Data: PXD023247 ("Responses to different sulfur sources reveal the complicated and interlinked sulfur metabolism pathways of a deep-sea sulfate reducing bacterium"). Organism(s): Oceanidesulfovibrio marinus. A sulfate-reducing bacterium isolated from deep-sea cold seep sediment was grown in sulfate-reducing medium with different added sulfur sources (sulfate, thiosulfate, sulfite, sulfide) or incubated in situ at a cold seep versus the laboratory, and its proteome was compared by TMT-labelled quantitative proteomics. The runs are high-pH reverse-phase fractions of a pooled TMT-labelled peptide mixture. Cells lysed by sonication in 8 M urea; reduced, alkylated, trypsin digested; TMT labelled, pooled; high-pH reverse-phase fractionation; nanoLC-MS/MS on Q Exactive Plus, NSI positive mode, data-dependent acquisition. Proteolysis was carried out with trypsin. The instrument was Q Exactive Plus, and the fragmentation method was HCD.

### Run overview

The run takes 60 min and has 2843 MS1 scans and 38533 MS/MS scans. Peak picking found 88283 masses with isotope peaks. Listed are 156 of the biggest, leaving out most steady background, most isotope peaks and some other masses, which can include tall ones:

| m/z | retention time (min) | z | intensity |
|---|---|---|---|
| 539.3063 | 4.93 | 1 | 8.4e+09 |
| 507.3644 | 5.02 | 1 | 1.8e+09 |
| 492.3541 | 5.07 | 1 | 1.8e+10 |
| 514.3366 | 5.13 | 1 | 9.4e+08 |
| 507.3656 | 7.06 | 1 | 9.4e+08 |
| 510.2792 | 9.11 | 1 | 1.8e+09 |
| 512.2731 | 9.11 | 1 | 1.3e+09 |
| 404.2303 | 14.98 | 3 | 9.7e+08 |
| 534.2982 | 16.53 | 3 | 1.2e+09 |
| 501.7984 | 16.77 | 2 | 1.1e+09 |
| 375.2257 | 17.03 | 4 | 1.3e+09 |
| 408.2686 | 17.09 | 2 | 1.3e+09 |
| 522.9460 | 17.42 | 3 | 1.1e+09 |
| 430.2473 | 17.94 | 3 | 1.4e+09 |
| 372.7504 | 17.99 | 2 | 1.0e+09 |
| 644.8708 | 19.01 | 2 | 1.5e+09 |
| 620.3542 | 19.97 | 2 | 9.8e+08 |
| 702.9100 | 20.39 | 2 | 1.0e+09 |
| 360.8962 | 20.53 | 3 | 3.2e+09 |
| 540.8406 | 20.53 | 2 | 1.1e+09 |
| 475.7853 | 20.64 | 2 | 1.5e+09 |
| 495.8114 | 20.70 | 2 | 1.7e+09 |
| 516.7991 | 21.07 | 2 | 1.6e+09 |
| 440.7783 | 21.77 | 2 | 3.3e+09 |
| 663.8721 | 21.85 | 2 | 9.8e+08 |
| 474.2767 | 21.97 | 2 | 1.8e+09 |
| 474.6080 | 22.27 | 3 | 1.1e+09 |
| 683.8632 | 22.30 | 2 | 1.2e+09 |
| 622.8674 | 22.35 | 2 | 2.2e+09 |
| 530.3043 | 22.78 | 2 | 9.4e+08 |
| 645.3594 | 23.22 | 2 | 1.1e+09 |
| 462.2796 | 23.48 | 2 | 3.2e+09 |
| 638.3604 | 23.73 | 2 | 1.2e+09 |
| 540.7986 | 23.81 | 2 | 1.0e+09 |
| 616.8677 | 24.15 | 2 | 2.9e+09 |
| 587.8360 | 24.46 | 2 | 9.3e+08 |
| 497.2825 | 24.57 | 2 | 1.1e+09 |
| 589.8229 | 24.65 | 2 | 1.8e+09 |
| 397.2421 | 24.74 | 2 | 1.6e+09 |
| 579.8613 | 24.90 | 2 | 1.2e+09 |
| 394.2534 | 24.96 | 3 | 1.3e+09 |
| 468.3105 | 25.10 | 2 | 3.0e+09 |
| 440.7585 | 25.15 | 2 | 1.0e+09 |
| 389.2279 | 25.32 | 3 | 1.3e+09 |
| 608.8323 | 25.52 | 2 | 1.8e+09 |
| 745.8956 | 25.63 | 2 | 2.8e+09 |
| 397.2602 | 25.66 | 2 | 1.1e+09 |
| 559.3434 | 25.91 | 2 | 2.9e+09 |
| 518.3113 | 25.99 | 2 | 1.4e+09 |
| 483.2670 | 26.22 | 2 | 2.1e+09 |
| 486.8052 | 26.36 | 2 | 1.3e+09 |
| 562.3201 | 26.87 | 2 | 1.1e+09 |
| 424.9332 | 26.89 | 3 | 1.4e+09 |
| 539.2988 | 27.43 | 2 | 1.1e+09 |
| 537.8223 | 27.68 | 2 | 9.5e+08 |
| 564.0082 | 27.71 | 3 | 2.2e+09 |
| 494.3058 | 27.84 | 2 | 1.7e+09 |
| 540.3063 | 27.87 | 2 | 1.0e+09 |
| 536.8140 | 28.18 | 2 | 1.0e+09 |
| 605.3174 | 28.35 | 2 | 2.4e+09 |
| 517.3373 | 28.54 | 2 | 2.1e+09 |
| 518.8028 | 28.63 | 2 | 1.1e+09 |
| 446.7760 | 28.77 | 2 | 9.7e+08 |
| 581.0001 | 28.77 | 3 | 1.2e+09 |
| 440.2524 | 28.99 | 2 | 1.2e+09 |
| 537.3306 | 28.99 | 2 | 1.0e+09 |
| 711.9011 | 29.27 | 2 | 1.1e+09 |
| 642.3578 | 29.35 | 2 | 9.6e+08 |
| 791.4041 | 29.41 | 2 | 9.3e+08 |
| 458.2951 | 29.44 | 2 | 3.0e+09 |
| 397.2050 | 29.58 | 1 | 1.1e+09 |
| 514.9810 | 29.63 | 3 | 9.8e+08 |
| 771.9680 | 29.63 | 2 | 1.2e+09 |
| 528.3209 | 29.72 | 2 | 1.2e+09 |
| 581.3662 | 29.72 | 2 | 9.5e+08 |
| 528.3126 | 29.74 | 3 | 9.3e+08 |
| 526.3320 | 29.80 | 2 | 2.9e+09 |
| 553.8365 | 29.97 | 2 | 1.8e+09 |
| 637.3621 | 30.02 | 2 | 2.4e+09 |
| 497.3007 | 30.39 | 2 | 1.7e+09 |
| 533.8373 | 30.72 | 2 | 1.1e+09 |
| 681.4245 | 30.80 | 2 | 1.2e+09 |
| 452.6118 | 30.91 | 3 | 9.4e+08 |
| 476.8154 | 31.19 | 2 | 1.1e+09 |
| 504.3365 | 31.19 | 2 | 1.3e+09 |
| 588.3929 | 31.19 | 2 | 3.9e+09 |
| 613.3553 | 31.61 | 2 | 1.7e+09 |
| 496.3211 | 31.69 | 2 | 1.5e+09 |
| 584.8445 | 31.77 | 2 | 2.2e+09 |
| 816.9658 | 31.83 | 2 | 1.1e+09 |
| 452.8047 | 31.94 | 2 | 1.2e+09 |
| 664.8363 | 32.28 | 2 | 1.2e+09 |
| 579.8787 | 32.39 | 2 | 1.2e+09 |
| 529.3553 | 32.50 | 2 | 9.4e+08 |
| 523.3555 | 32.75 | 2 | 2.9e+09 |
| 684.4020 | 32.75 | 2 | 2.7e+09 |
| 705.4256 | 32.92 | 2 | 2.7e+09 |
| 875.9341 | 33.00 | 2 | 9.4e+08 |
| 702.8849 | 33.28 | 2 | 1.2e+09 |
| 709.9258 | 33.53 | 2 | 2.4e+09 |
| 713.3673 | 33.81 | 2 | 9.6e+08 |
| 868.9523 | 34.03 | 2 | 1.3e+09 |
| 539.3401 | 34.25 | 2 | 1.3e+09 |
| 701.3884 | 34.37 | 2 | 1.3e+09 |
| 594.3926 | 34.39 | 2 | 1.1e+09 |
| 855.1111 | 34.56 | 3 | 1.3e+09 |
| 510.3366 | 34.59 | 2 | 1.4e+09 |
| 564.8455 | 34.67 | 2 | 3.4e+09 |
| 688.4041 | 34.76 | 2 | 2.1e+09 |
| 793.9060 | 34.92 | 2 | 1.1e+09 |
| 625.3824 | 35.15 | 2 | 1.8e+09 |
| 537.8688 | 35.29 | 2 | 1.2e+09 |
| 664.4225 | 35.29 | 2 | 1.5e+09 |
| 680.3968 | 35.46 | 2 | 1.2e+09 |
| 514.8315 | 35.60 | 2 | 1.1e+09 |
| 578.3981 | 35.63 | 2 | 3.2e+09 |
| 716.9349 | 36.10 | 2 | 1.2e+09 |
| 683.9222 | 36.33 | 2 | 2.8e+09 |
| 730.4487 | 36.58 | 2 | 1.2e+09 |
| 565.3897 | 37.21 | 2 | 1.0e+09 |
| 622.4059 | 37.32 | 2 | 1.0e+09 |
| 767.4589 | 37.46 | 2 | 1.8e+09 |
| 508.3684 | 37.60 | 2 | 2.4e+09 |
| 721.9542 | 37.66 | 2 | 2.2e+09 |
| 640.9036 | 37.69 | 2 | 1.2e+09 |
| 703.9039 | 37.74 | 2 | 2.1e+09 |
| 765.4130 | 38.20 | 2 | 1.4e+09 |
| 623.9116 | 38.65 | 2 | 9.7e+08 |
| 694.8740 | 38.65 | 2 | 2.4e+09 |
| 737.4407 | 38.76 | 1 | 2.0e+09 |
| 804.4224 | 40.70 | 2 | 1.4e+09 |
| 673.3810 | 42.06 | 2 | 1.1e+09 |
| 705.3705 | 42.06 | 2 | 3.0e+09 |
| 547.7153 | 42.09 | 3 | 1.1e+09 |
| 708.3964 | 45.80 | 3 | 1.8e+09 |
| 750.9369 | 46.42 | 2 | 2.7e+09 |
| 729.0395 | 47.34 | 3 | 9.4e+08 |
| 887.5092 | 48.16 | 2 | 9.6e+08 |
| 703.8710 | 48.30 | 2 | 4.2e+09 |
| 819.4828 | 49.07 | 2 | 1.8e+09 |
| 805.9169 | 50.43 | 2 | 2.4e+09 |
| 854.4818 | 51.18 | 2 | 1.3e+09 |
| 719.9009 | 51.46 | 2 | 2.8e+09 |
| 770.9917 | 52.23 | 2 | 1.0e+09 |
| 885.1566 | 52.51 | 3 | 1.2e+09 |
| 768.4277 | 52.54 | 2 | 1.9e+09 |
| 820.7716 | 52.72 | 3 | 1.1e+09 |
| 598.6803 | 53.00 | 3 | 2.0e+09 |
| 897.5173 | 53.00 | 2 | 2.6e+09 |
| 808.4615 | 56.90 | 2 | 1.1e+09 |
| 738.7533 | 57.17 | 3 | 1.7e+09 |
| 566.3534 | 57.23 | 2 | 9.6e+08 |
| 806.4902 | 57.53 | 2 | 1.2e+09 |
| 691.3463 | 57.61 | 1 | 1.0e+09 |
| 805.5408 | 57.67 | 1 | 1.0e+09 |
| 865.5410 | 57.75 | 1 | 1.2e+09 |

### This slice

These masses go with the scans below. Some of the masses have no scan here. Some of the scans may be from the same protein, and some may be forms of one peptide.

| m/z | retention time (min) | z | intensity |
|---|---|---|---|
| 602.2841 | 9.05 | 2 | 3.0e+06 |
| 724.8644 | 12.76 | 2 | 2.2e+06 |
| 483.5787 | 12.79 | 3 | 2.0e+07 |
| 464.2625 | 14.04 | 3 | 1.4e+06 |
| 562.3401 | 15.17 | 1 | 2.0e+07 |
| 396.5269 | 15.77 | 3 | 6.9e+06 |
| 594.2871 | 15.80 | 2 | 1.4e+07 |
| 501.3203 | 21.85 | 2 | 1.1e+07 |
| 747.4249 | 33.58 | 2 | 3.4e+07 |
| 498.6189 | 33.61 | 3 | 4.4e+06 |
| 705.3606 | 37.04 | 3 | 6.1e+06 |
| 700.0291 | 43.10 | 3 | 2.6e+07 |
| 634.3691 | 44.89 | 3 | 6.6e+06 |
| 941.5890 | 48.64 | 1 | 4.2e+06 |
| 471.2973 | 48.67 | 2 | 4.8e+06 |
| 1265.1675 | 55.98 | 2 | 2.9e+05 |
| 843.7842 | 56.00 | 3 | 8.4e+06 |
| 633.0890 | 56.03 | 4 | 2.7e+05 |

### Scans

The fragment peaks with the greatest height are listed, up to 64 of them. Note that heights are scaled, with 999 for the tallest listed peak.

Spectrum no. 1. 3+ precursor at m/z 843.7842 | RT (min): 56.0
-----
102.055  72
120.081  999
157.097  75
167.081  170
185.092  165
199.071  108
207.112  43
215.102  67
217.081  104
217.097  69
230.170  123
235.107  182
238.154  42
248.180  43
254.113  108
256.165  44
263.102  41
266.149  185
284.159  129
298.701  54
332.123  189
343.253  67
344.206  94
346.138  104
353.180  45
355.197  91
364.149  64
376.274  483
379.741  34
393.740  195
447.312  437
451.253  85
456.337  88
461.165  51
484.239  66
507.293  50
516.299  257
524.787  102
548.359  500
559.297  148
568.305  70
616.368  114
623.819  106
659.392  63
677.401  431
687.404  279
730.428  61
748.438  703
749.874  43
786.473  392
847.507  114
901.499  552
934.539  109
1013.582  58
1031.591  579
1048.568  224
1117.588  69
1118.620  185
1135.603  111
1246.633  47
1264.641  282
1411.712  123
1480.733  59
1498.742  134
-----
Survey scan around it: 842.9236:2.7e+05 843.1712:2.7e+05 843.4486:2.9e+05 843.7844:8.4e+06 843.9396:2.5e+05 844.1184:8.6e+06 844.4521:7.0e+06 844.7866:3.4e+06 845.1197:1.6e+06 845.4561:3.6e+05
Peak assignments: y1 = 376.274; y2 = 447.312; y3 = 548.359; y4 = 677.401; y5 = 748.438; y6 = 847.507; y7 = 934.539; y8 = 1031.591; y8^2+ = 516.299; y9 = 1118.620; b1 = 343.253; b2 = 456.337; b3 = 616.368; b4 = 687.404; b5 = 786.473; b6 = 901.499; b7 = 1048.568; b8 = 1135.603; b9 = 1264.641; b10 = 1411.712; b11 = 1498.742; y4-H2O = 659.392; y5-H2O = 730.428; y8-H2O = 1013.582; y8-H2O^2+ = 507.293; b8-H2O = 1117.588; b9-H2O = 1246.633; b11-H2O = 1480.733; internal SP-CO = 157.097; internal SP-H2O = 167.081; internal SP = 185.092; internal SE-H2O = 199.071; internal FS-CO = 207.112; internal VD = 215.102; internal SE = 217.081; internal FS-H2O = 217.097; internal FS = 235.107; internal DF = 263.102; internal PSV-H2O = 266.149; internal PSV = 284.159; internal FSE-H2O = 346.138; internal PSVA = 355.197; internal FSE = 364.149; internal PSVAE = 484.239; imm E = 102.055; imm F = 120.081; cleaved tag = 230.170
Putative peptide: [+229.1629]-ILC[+57.0215]AVDFSEFSPSVAETAK[+229.1629] (99%)

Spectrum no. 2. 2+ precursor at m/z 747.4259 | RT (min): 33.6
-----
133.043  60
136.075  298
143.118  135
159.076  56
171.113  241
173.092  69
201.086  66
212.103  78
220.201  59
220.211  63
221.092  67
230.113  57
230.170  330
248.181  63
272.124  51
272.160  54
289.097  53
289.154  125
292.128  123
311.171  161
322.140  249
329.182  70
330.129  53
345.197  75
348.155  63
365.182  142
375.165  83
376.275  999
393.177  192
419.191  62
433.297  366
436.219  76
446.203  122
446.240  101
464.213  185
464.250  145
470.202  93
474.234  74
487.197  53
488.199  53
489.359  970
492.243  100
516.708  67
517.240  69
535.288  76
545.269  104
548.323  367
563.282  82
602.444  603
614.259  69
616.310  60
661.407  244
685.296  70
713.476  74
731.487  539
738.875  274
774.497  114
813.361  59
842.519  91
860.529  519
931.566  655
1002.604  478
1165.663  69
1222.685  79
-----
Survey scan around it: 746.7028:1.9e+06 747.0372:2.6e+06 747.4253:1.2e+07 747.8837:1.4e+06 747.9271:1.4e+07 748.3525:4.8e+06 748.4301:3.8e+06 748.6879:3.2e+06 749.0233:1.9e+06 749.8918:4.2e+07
Peak assignments: y1 = 376.275; y2 = 489.359; y3 = 602.444; y4 = 731.487; y5 = 860.529; y6 = 931.566; y7 = 1002.604; y8 = 1165.663; y9 = 1222.685; b2 = 171.113; b3 = 272.160; b4 = 329.182; b5 = 492.243; b6 = 563.282; y4-H2O = 713.476; y5-H2O = 842.519; b4-H2O = 311.171; b5-H2O = 474.234; b6-H2O = 545.269; b7-H2O = 616.310; a2 = 143.118; a5 = 464.250; a6 = 535.288; internal TG = 159.076; internal AT = 173.092; internal AE = 201.086; internal ATG-H2O = 212.103; internal GY = 221.092; internal ATG = 230.113; internal AAE = 272.124; internal GYA = 292.128; internal TGY = 322.140; internal AEE = 330.129; internal ATGY = 393.177; imm Y = 136.075; cleaved tag = 230.170
Putative peptide: VATGYAAEEILK[+229.1629] (99%)

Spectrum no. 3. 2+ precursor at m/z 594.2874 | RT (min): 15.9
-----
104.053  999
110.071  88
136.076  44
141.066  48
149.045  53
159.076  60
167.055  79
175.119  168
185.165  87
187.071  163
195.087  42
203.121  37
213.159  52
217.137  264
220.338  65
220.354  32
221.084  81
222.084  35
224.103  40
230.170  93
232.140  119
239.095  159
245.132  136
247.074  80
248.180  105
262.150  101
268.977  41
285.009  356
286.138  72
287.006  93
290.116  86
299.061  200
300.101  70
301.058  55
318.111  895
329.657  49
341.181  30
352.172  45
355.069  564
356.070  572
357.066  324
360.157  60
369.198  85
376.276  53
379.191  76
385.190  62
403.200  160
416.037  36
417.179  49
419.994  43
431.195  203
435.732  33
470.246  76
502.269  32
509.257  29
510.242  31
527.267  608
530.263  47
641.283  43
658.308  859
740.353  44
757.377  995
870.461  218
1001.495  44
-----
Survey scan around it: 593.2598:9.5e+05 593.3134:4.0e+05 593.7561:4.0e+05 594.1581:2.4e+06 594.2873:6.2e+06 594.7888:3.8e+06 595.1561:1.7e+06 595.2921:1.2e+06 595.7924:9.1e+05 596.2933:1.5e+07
Peak assignments: y1 = 175.119; y2 = 232.140; y3 = 369.198; y4 = 470.246; y5 = 527.267; y6 = 658.308; y6^2+ = 329.657; y7 = 757.377; y7^2+ = 379.191; y8 = 870.461; y8^2+ = 435.732; y9 = 1001.495; b2 = 187.071; b3 = 318.111; b4 = 431.195; b5 = 530.263; y3-NH3 = 352.172; y5-H2O = 509.257; y5-NH3 = 510.242; y6-NH3 = 641.283; y7-NH3 = 740.353; b3-H2O = 300.101; a2 = 159.076; a3 = 290.116; a4 = 403.200; a5 = 502.269; internal IV-CO = 185.165; internal HG = 195.087; internal IV = 213.159; internal MI-CO = 217.137; internal MI = 245.132; internal DM = 247.074; internal DMI = 360.157; imm M = 104.053; imm H = 110.071
Putative peptide: ADMIVMGTHGR (99%)

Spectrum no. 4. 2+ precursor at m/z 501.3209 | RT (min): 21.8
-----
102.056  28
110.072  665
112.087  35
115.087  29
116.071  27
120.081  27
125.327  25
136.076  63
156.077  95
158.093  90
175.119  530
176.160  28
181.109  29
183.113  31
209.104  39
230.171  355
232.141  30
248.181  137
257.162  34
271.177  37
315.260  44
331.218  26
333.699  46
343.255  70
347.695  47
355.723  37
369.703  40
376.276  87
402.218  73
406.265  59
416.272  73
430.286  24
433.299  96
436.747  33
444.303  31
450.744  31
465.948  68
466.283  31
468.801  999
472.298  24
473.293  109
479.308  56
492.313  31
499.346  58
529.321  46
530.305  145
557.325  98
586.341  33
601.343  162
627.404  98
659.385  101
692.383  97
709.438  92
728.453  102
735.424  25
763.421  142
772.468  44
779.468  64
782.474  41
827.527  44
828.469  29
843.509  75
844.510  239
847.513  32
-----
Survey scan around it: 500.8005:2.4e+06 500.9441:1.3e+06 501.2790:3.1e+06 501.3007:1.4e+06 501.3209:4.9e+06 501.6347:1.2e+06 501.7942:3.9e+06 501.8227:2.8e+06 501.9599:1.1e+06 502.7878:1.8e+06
Peak assignments: y1 = 175.119; y6 = 659.385; b1 = 343.255; b3 = 499.346; b4 = 627.404; b5 = 728.453; b6 = 827.527; y1-NH3 = 158.093; y2-NH3 = 257.162; a1 = 315.260; p-H2O^2+ = 492.313; imm R-NH3 = 112.087; cleaved tag = 230.171
Putative peptide: [+229.1629]-LGVQTVR (70%)
Another precursor seems to contribute: [+229.1629]-LEGYAHAGGGALR, charge 3, m/z 500.94; its peaks: b2 = 472.298; b3 = 529.321; y6 = 530.305; y7 = 601.343; b4 = 692.383; b5 = 763.421

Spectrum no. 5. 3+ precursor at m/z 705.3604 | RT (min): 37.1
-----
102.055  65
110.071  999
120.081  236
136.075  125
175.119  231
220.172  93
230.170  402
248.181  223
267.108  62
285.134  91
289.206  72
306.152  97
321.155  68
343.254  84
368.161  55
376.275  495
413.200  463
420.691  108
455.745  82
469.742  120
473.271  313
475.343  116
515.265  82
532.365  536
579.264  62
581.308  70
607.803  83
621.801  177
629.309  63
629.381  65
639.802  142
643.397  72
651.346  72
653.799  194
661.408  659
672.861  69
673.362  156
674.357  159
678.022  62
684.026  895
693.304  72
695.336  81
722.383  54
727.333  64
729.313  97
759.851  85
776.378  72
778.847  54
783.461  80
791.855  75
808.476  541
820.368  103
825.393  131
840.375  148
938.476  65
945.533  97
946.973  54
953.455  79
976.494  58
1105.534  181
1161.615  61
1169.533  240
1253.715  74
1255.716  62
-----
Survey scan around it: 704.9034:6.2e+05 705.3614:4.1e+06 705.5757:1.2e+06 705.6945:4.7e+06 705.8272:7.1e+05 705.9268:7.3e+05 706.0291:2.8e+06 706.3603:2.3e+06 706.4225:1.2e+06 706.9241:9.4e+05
Peak assignments: y1 = 376.275; y2 = 475.343; y3 = 532.365; y4 = 661.408; y5 = 808.476; y6 = 945.533; y6^2+ = 473.271; y8 = 1161.615; y8^2+ = 581.308; b3 = 579.264; b4 = 693.304; b5 = 840.375; b6 = 953.455; b8 = 1169.533; b9^2+ = 653.799; b10^2+ = 727.333; b11^2+ = 791.855; b12^2+ = 820.368; y4-H2O = 643.397; b3-CH4SO = 515.265; b4-CH4SO = 629.309; b5-CH4SO = 776.378; b7-CH4SO = 976.494; b8-CH4SO = 1105.534; a1 = 289.206; p-CH4SO^3+ = 684.026; internal EH = 267.108; internal HF = 285.134; imm E = 102.055; imm H = 110.071; imm F = 120.081; cleaved tag = 230.170
Putative peptide: [+229.1629]-SM[+15.9949]DNFLSEHFEGVK[+229.1629] (99%)

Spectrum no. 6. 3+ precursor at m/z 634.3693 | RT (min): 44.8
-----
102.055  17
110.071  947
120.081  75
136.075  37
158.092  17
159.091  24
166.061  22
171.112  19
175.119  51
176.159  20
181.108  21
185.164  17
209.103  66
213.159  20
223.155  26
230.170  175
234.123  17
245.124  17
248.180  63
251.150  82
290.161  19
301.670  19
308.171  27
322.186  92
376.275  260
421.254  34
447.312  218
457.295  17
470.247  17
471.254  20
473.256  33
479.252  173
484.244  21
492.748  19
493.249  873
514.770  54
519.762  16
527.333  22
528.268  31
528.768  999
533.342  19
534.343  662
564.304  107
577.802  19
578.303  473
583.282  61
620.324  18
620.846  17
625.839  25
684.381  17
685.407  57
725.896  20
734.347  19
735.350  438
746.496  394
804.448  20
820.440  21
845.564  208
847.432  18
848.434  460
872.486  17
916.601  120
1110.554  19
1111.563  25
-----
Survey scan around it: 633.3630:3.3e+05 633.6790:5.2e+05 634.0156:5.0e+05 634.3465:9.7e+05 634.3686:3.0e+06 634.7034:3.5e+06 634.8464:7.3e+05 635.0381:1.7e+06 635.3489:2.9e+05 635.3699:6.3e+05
Peak assignments: y1 = 376.275; y2 = 447.312; y3 = 534.343; y5 = 746.496; y6 = 845.564; y7 = 916.601; y8^2+ = 527.333; b2 = 473.256; b3 = 620.324; b4 = 735.350; b5 = 848.434; b6^2+ = 493.249; b7^2+ = 528.768; b8^2+ = 578.303; b10^2+ = 684.381; b6-H2O^2+ = 484.244; b7-H2O^2+ = 519.762; b9-H2O^2+ = 625.839; a5 = 820.440; internal AV = 171.112; internal HA-CO = 181.108; internal VL-CO = 185.164; internal HA = 209.103; internal VL = 213.159; internal LH-CO = 223.155; internal LH = 251.150; internal HAV = 308.171; internal LHA = 322.186; internal LHAV = 421.254; imm E = 102.055; imm H = 110.071; imm F = 120.081; cleaved tag = 230.170
Putative peptide: [+229.1629]-NEFDLHAVLVSAK[+229.1629] (99%)

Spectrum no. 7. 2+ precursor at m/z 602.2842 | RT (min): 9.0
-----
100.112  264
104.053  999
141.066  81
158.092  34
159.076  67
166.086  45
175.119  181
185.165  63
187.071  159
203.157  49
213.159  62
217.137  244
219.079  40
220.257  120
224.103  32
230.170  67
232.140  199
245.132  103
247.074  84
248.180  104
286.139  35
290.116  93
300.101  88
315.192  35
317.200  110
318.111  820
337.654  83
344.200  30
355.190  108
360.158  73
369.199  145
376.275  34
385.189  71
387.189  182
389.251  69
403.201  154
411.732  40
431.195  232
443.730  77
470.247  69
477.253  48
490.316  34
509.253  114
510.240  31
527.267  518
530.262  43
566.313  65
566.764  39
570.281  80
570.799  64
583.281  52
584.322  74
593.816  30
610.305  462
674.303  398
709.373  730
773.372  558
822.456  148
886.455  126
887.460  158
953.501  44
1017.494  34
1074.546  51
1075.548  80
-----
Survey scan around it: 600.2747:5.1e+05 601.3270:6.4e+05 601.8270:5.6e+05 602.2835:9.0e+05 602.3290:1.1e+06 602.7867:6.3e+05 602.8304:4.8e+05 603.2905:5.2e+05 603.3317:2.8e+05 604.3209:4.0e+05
Relative to scan 3, this peptide measures about 15.99 Da heavier. Shared peaks include scan 3's b3, b4, b5, y1, y2, y3, y4 and y5. Moved by the same mass, divided by the ion's charge: that scan's y6 to 674.303, y6^2+ to 337.654, y7 to 773.372, y7^2+ to 387.189, y8 to 886.455.
Peak assignments: y1 = 175.119; y2 = 232.140; y3 = 369.199; y4 = 470.247; y5 = 527.267; y6 = 674.303; y6^2+ = 337.654; y7 = 773.372; y7^2+ = 387.189; y8 = 886.455; y8^2+ = 443.730; y9 = 1017.494; y9^2+ = 509.253; y10^2+ = 566.764; b2 = 187.071; b3 = 318.111; b4 = 431.195; b5 = 530.262; y1-NH3 = 158.092; y5-NH3 = 510.240; y6-CH4SO = 610.305; y7-CH4SO = 709.373; y7-CH4SO^2+ = 355.190; y8-CH4SO = 822.456; y8-CH4SO^2+ = 411.732; y9-CH4SO = 953.501; y9-CH4SO^2+ = 477.253; b3-H2O = 300.101; a2 = 159.076; a3 = 290.116; a4 = 403.201; p-CH4SO^2+ = 570.281; internal IV-CO = 185.165; internal IV = 213.159; internal MI-CO = 217.137; internal DM-CO = 219.079; internal MI = 245.132; internal DM = 247.074; internal MIV = 344.200; internal DMI = 360.158; imm M = 104.053
Putative peptide: ADMIVM[+15.9949]GTHGR (99%)

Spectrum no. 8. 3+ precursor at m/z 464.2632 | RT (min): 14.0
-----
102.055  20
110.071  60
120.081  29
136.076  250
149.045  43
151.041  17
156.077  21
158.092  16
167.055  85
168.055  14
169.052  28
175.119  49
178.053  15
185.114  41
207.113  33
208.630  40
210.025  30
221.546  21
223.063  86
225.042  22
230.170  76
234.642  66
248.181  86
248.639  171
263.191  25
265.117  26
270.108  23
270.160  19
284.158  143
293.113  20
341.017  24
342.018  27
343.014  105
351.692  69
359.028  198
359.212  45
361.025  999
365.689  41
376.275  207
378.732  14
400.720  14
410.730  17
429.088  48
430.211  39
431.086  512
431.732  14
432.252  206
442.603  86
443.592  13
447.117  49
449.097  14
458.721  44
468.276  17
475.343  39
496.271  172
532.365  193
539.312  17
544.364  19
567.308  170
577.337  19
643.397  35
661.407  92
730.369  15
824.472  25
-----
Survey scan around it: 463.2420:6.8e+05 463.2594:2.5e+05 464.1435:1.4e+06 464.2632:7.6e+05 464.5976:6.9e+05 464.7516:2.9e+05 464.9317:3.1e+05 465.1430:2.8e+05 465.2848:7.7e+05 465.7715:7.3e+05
Relative to scan 5, this peptide measures about 723.29 Da lighter. The peaks in common include that scan's y1, y2, y3 and y4. Shifted by that mass, divided by the ion's charge: scan 5's b10^2+ to 365.689 (b4^2+ here), b11^2+ to 430.211 (b5^2+ here), b12^2+ to 458.721 (b6^2+ here).
Peak assignments: y1 = 376.275; y2 = 475.343; y3 = 532.365; y4 = 661.407; b4 = 730.369; b4^2+ = 365.689; b5^2+ = 430.211; b6^2+ = 458.721; y4-H2O = 643.397; imm E = 102.055; imm H = 110.071; imm F = 120.081; cleaved tag = 230.170
Putative peptide: [+229.1629]-SEHFEGVK[+229.1629] (95%)

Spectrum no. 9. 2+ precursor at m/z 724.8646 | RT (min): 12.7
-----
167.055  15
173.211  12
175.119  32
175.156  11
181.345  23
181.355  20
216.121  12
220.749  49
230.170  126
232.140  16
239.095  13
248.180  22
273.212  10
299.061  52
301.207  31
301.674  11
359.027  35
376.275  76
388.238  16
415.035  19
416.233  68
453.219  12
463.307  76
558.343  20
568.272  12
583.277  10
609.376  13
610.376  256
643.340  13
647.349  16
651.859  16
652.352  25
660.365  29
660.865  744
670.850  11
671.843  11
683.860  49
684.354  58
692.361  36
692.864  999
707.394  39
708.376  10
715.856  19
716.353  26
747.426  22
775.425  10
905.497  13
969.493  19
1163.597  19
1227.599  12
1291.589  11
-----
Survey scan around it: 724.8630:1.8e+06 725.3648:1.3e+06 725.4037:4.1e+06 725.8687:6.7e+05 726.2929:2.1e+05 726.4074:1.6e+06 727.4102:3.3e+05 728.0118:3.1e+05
Against scan 7, the neutral mass is about 245.16 Da heavier. The peaks in common include scan 7's y1 and y2. Moved by the same mass: scan 7's b5 to 775.425.
Peak assignments: y1 = 175.119; y2 = 232.140; b1 = 301.207; b2 = 416.233; b5 = 775.425; y4-NH3 = 453.219; y9-CH4SO = 969.493; a1 = 273.212; a2 = 388.238; a5 = 747.426; p-CH4SO^2+ = 692.864; p-H2O^2+ = 715.856; p-NH3^2+ = 716.353; cleaved tag = 230.170
Putative peptide: [+229.1629]-ADM[+15.9949]IVM[+15.9949]GTHGR (90%)

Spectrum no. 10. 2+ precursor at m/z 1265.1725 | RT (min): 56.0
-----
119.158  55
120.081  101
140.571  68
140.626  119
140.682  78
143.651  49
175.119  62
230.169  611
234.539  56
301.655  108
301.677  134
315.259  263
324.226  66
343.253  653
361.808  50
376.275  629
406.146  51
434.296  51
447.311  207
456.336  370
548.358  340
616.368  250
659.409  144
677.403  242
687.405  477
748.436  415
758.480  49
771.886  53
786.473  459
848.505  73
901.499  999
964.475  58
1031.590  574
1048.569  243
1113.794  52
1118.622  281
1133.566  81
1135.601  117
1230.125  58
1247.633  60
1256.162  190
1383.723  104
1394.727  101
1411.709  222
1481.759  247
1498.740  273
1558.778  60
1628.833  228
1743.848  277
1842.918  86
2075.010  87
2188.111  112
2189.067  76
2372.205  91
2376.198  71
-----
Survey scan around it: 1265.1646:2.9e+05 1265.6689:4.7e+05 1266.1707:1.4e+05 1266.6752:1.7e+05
Same neutral mass as scan 1, in a different charge state and at about the same time. The peaks in common include that scan's b11, y1, y2, y3, y4, y5, y8 and y9.
Peak assignments: y1 = 376.275; y2 = 447.311; y3 = 548.358; y4 = 677.403; y5 = 748.436; y8 = 1031.590; y9 = 1118.622; y11 = 1394.727; y12 = 1481.759; y13 = 1628.833; y14 = 1743.848; y15 = 1842.918; b1 = 343.253; b2 = 456.336; b3 = 616.368; b4 = 687.405; b5 = 786.473; b6 = 901.499; b7 = 1048.569; b8 = 1135.601; b10 = 1411.709; b11 = 1498.740; a1 = 315.259; a4 = 659.409; a5 = 758.480; a10 = 1383.723; p-H2O^2+ = 1256.162; imm F = 120.081; cleaved tag = 230.169
Putative peptide: [+229.1629]-ILC[+57.0215]AVDFSEFSPSVAETAK[+229.1629] (99%)

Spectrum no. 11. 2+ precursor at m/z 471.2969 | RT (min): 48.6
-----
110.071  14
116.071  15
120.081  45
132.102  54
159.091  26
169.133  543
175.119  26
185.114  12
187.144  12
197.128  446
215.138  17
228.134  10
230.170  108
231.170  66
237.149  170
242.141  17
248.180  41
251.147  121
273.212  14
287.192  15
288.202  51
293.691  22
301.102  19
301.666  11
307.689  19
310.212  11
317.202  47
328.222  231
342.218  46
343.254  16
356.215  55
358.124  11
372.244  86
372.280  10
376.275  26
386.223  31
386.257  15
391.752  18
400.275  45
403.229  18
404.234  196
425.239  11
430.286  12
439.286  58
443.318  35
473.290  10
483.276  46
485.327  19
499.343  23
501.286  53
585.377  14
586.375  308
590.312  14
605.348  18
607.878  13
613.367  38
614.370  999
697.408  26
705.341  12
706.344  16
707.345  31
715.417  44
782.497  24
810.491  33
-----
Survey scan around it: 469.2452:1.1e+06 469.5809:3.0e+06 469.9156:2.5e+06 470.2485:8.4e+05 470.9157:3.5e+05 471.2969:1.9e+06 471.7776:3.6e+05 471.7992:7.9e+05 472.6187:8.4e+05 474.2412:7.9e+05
Peak assignments: y1 = 132.102; y2 = 231.170; y3 = 328.222; b1 = 317.202; b2 = 404.234; b3 = 501.286; b4 = 614.370; b6 = 810.491; y3-H2O = 310.212; b2-H2O = 386.223; b3-H2O = 483.276; a3 = 473.290; a4 = 586.375; a6 = 782.497; cleaved tag = 230.170
Putative peptide: [+229.1629]-SSPIPVL (99%)

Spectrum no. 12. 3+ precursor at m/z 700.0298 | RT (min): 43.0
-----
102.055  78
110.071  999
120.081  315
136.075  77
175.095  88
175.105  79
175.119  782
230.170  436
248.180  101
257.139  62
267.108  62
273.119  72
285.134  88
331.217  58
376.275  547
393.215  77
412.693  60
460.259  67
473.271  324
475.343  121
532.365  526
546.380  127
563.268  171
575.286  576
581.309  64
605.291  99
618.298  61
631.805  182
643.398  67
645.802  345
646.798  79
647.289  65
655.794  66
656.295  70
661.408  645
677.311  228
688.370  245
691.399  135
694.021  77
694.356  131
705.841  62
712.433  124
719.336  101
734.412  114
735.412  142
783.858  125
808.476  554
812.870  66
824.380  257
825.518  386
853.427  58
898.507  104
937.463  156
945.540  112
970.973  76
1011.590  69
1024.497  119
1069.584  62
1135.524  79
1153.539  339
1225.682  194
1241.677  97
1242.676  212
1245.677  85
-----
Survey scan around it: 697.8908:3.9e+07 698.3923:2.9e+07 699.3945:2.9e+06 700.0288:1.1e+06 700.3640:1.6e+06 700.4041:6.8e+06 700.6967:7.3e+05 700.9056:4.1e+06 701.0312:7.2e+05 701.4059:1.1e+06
Compared with scan 5, this peptide measures about 15.99 Da lighter. Recurring here: that scan's y1, y2, y3, y4, y5, y6, y6^2+ and y8^2+. Shifted by that mass: that scan's b3 to 563.268, b4 to 677.311, b5 to 824.380, b6 to 937.463, b8 to 1153.539.
Peak assignments: y1 = 376.275; y2 = 475.343; y3 = 532.365; y4 = 661.408; y5 = 808.476; y6 = 945.540; y6^2+ = 473.271; y8^2+ = 581.309; b3 = 563.268; b4 = 677.311; b5 = 824.380; b6 = 937.463; b7 = 1024.497; b8 = 1153.539; b9^2+ = 645.802; b10^2+ = 719.336; b11^2+ = 783.858; y4-H2O = 643.398; b8-H2O = 1135.524; p-H2O^3+ = 694.021; p-NH3^3+ = 694.356; internal HF-CO = 257.139; internal EH = 267.108; internal HF = 285.134; imm E = 102.055; imm H = 110.071; imm F = 120.081; cleaved tag = 230.170
Putative peptide: [+229.1629]-SMDNFLSEHFEGVK[+229.1629] (99%)
Another precursor seems to contribute: [+229.1629]-TEDIPLLVDR, charge 2, m/z 700.41; its peaks: y1 = 175.119; b2 = 460.259; b3 = 575.286; b4 = 688.370; y6 = 712.433; y7 = 825.518; b6 = 898.507; b7 = 1011.590; y9 = 1069.584; b9 = 1225.682

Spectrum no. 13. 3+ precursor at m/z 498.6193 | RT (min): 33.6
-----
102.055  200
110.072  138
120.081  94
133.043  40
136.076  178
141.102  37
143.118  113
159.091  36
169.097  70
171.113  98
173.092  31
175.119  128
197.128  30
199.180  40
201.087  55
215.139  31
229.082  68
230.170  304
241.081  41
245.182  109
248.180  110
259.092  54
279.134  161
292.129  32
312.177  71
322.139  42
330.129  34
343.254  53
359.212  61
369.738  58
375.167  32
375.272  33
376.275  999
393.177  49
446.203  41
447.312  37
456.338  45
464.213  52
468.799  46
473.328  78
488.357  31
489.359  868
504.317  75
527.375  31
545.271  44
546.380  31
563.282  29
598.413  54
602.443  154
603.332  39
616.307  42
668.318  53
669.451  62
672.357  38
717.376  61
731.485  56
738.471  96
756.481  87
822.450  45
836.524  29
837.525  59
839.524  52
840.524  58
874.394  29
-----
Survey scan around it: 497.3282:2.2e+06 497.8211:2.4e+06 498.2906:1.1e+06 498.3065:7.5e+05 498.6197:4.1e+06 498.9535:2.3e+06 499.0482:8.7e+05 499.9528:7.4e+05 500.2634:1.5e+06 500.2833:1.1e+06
Same neutral mass as scan 2, at another charge and at about the same time. The peaks in common include that scan's b2, b6, y1, y2, y3 and y4.
Peak assignments: y1 = 376.275; y2 = 489.359; y2^2+ = 245.182; y3 = 602.443; y4 = 731.485; b2 = 171.113; b6 = 563.282; y9-NH3^2+ = 603.332; b6-H2O = 545.271; b7-H2O = 616.307; b9-H2O = 874.394; a2 = 143.118; internal AT = 173.092; internal AE = 201.087; internal EE-H2O = 241.081; internal EE = 259.092; internal GYA = 292.129; internal TGY = 322.139; internal AEE = 330.129; internal ATGY = 393.177; imm E = 102.055; imm Y = 136.076; cleaved tag = 230.170
Putative peptide: VATGYAAEEILK[+229.1629] (99%)

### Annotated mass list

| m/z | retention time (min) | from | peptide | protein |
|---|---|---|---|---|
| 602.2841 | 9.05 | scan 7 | ADMIVM[+15.9949]GTHGR | Universal stress protein (A0A6P1ZEU8) |
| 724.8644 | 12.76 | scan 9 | [+229.1629]-ADM[+15.9949]IVM[+15.9949]GTHGR | Universal stress protein (A0A6P1ZEU8) |
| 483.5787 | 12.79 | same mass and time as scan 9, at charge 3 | [+229.1629]-ADM[+15.9949]IVM[+15.9949]GTHGR | Universal stress protein (A0A6P1ZEU8) |
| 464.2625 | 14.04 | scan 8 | [+229.1629]-SEHFEGVK[+229.1629] | Universal stress protein (A0A6P1ZEU8) |
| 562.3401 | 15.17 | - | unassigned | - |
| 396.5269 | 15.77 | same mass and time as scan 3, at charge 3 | ADMIVMGTHGR | Universal stress protein (A0A6P1ZEU8) |
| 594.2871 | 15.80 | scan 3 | ADMIVMGTHGR | Universal stress protein (A0A6P1ZEU8) |
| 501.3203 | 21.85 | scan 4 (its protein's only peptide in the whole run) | [+229.1629]-LGVQTVR (uncertain) | Phosphoribosyltransferase (A0A6P1ZDC2), if the peptide is right (rests on one peptide) |
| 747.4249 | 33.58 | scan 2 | VATGYAAEEILK[+229.1629] | Universal stress protein (A0A6P1ZEU8) |
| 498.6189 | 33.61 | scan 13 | VATGYAAEEILK[+229.1629] | Universal stress protein (A0A6P1ZEU8) |
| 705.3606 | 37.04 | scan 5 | [+229.1629]-SM[+15.9949]DNFLSEHFEGVK[+229.1629] | Universal stress protein (A0A6P1ZEU8) |
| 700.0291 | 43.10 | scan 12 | [+229.1629]-SMDNFLSEHFEGVK[+229.1629] | Universal stress protein (A0A6P1ZEU8) |
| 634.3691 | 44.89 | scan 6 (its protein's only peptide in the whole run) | [+229.1629]-NEFDLHAVLVSAK[+229.1629] | HAMP domain-containing protein (A0ABX6NH38) (rests on one peptide) |
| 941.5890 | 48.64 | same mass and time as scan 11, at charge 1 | [+229.1629]-SSPIPVL | Universal stress protein (A0A6P1ZEU8) |
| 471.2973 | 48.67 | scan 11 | [+229.1629]-SSPIPVL | Universal stress protein (A0A6P1ZEU8) |
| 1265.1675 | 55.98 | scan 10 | [+229.1629]-ILC[+57.0215]AVDFSEFSPSVAETAK[+229.1629] | Universal stress protein (A0A6P1ZEU8) |
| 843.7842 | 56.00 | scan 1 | [+229.1629]-ILC[+57.0215]AVDFSEFSPSVAETAK[+229.1629] | Universal stress protein (A0A6P1ZEU8) |
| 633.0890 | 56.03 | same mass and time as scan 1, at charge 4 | [+229.1629]-ILC[+57.0215]AVDFSEFSPSVAETAK[+229.1629] | Universal stress protein (A0A6P1ZEU8) |

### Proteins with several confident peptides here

- Scans 1, 2, 3, 5, 7, 8, 9, 10, 11, 12 and 13: 6 peptides of Universal stress protein (DQK91_14600, A0A6P1ZEU8). These scans cover residues 7-25, 71-84, 89-100, 107-117 and 135-141 of its 147 residues.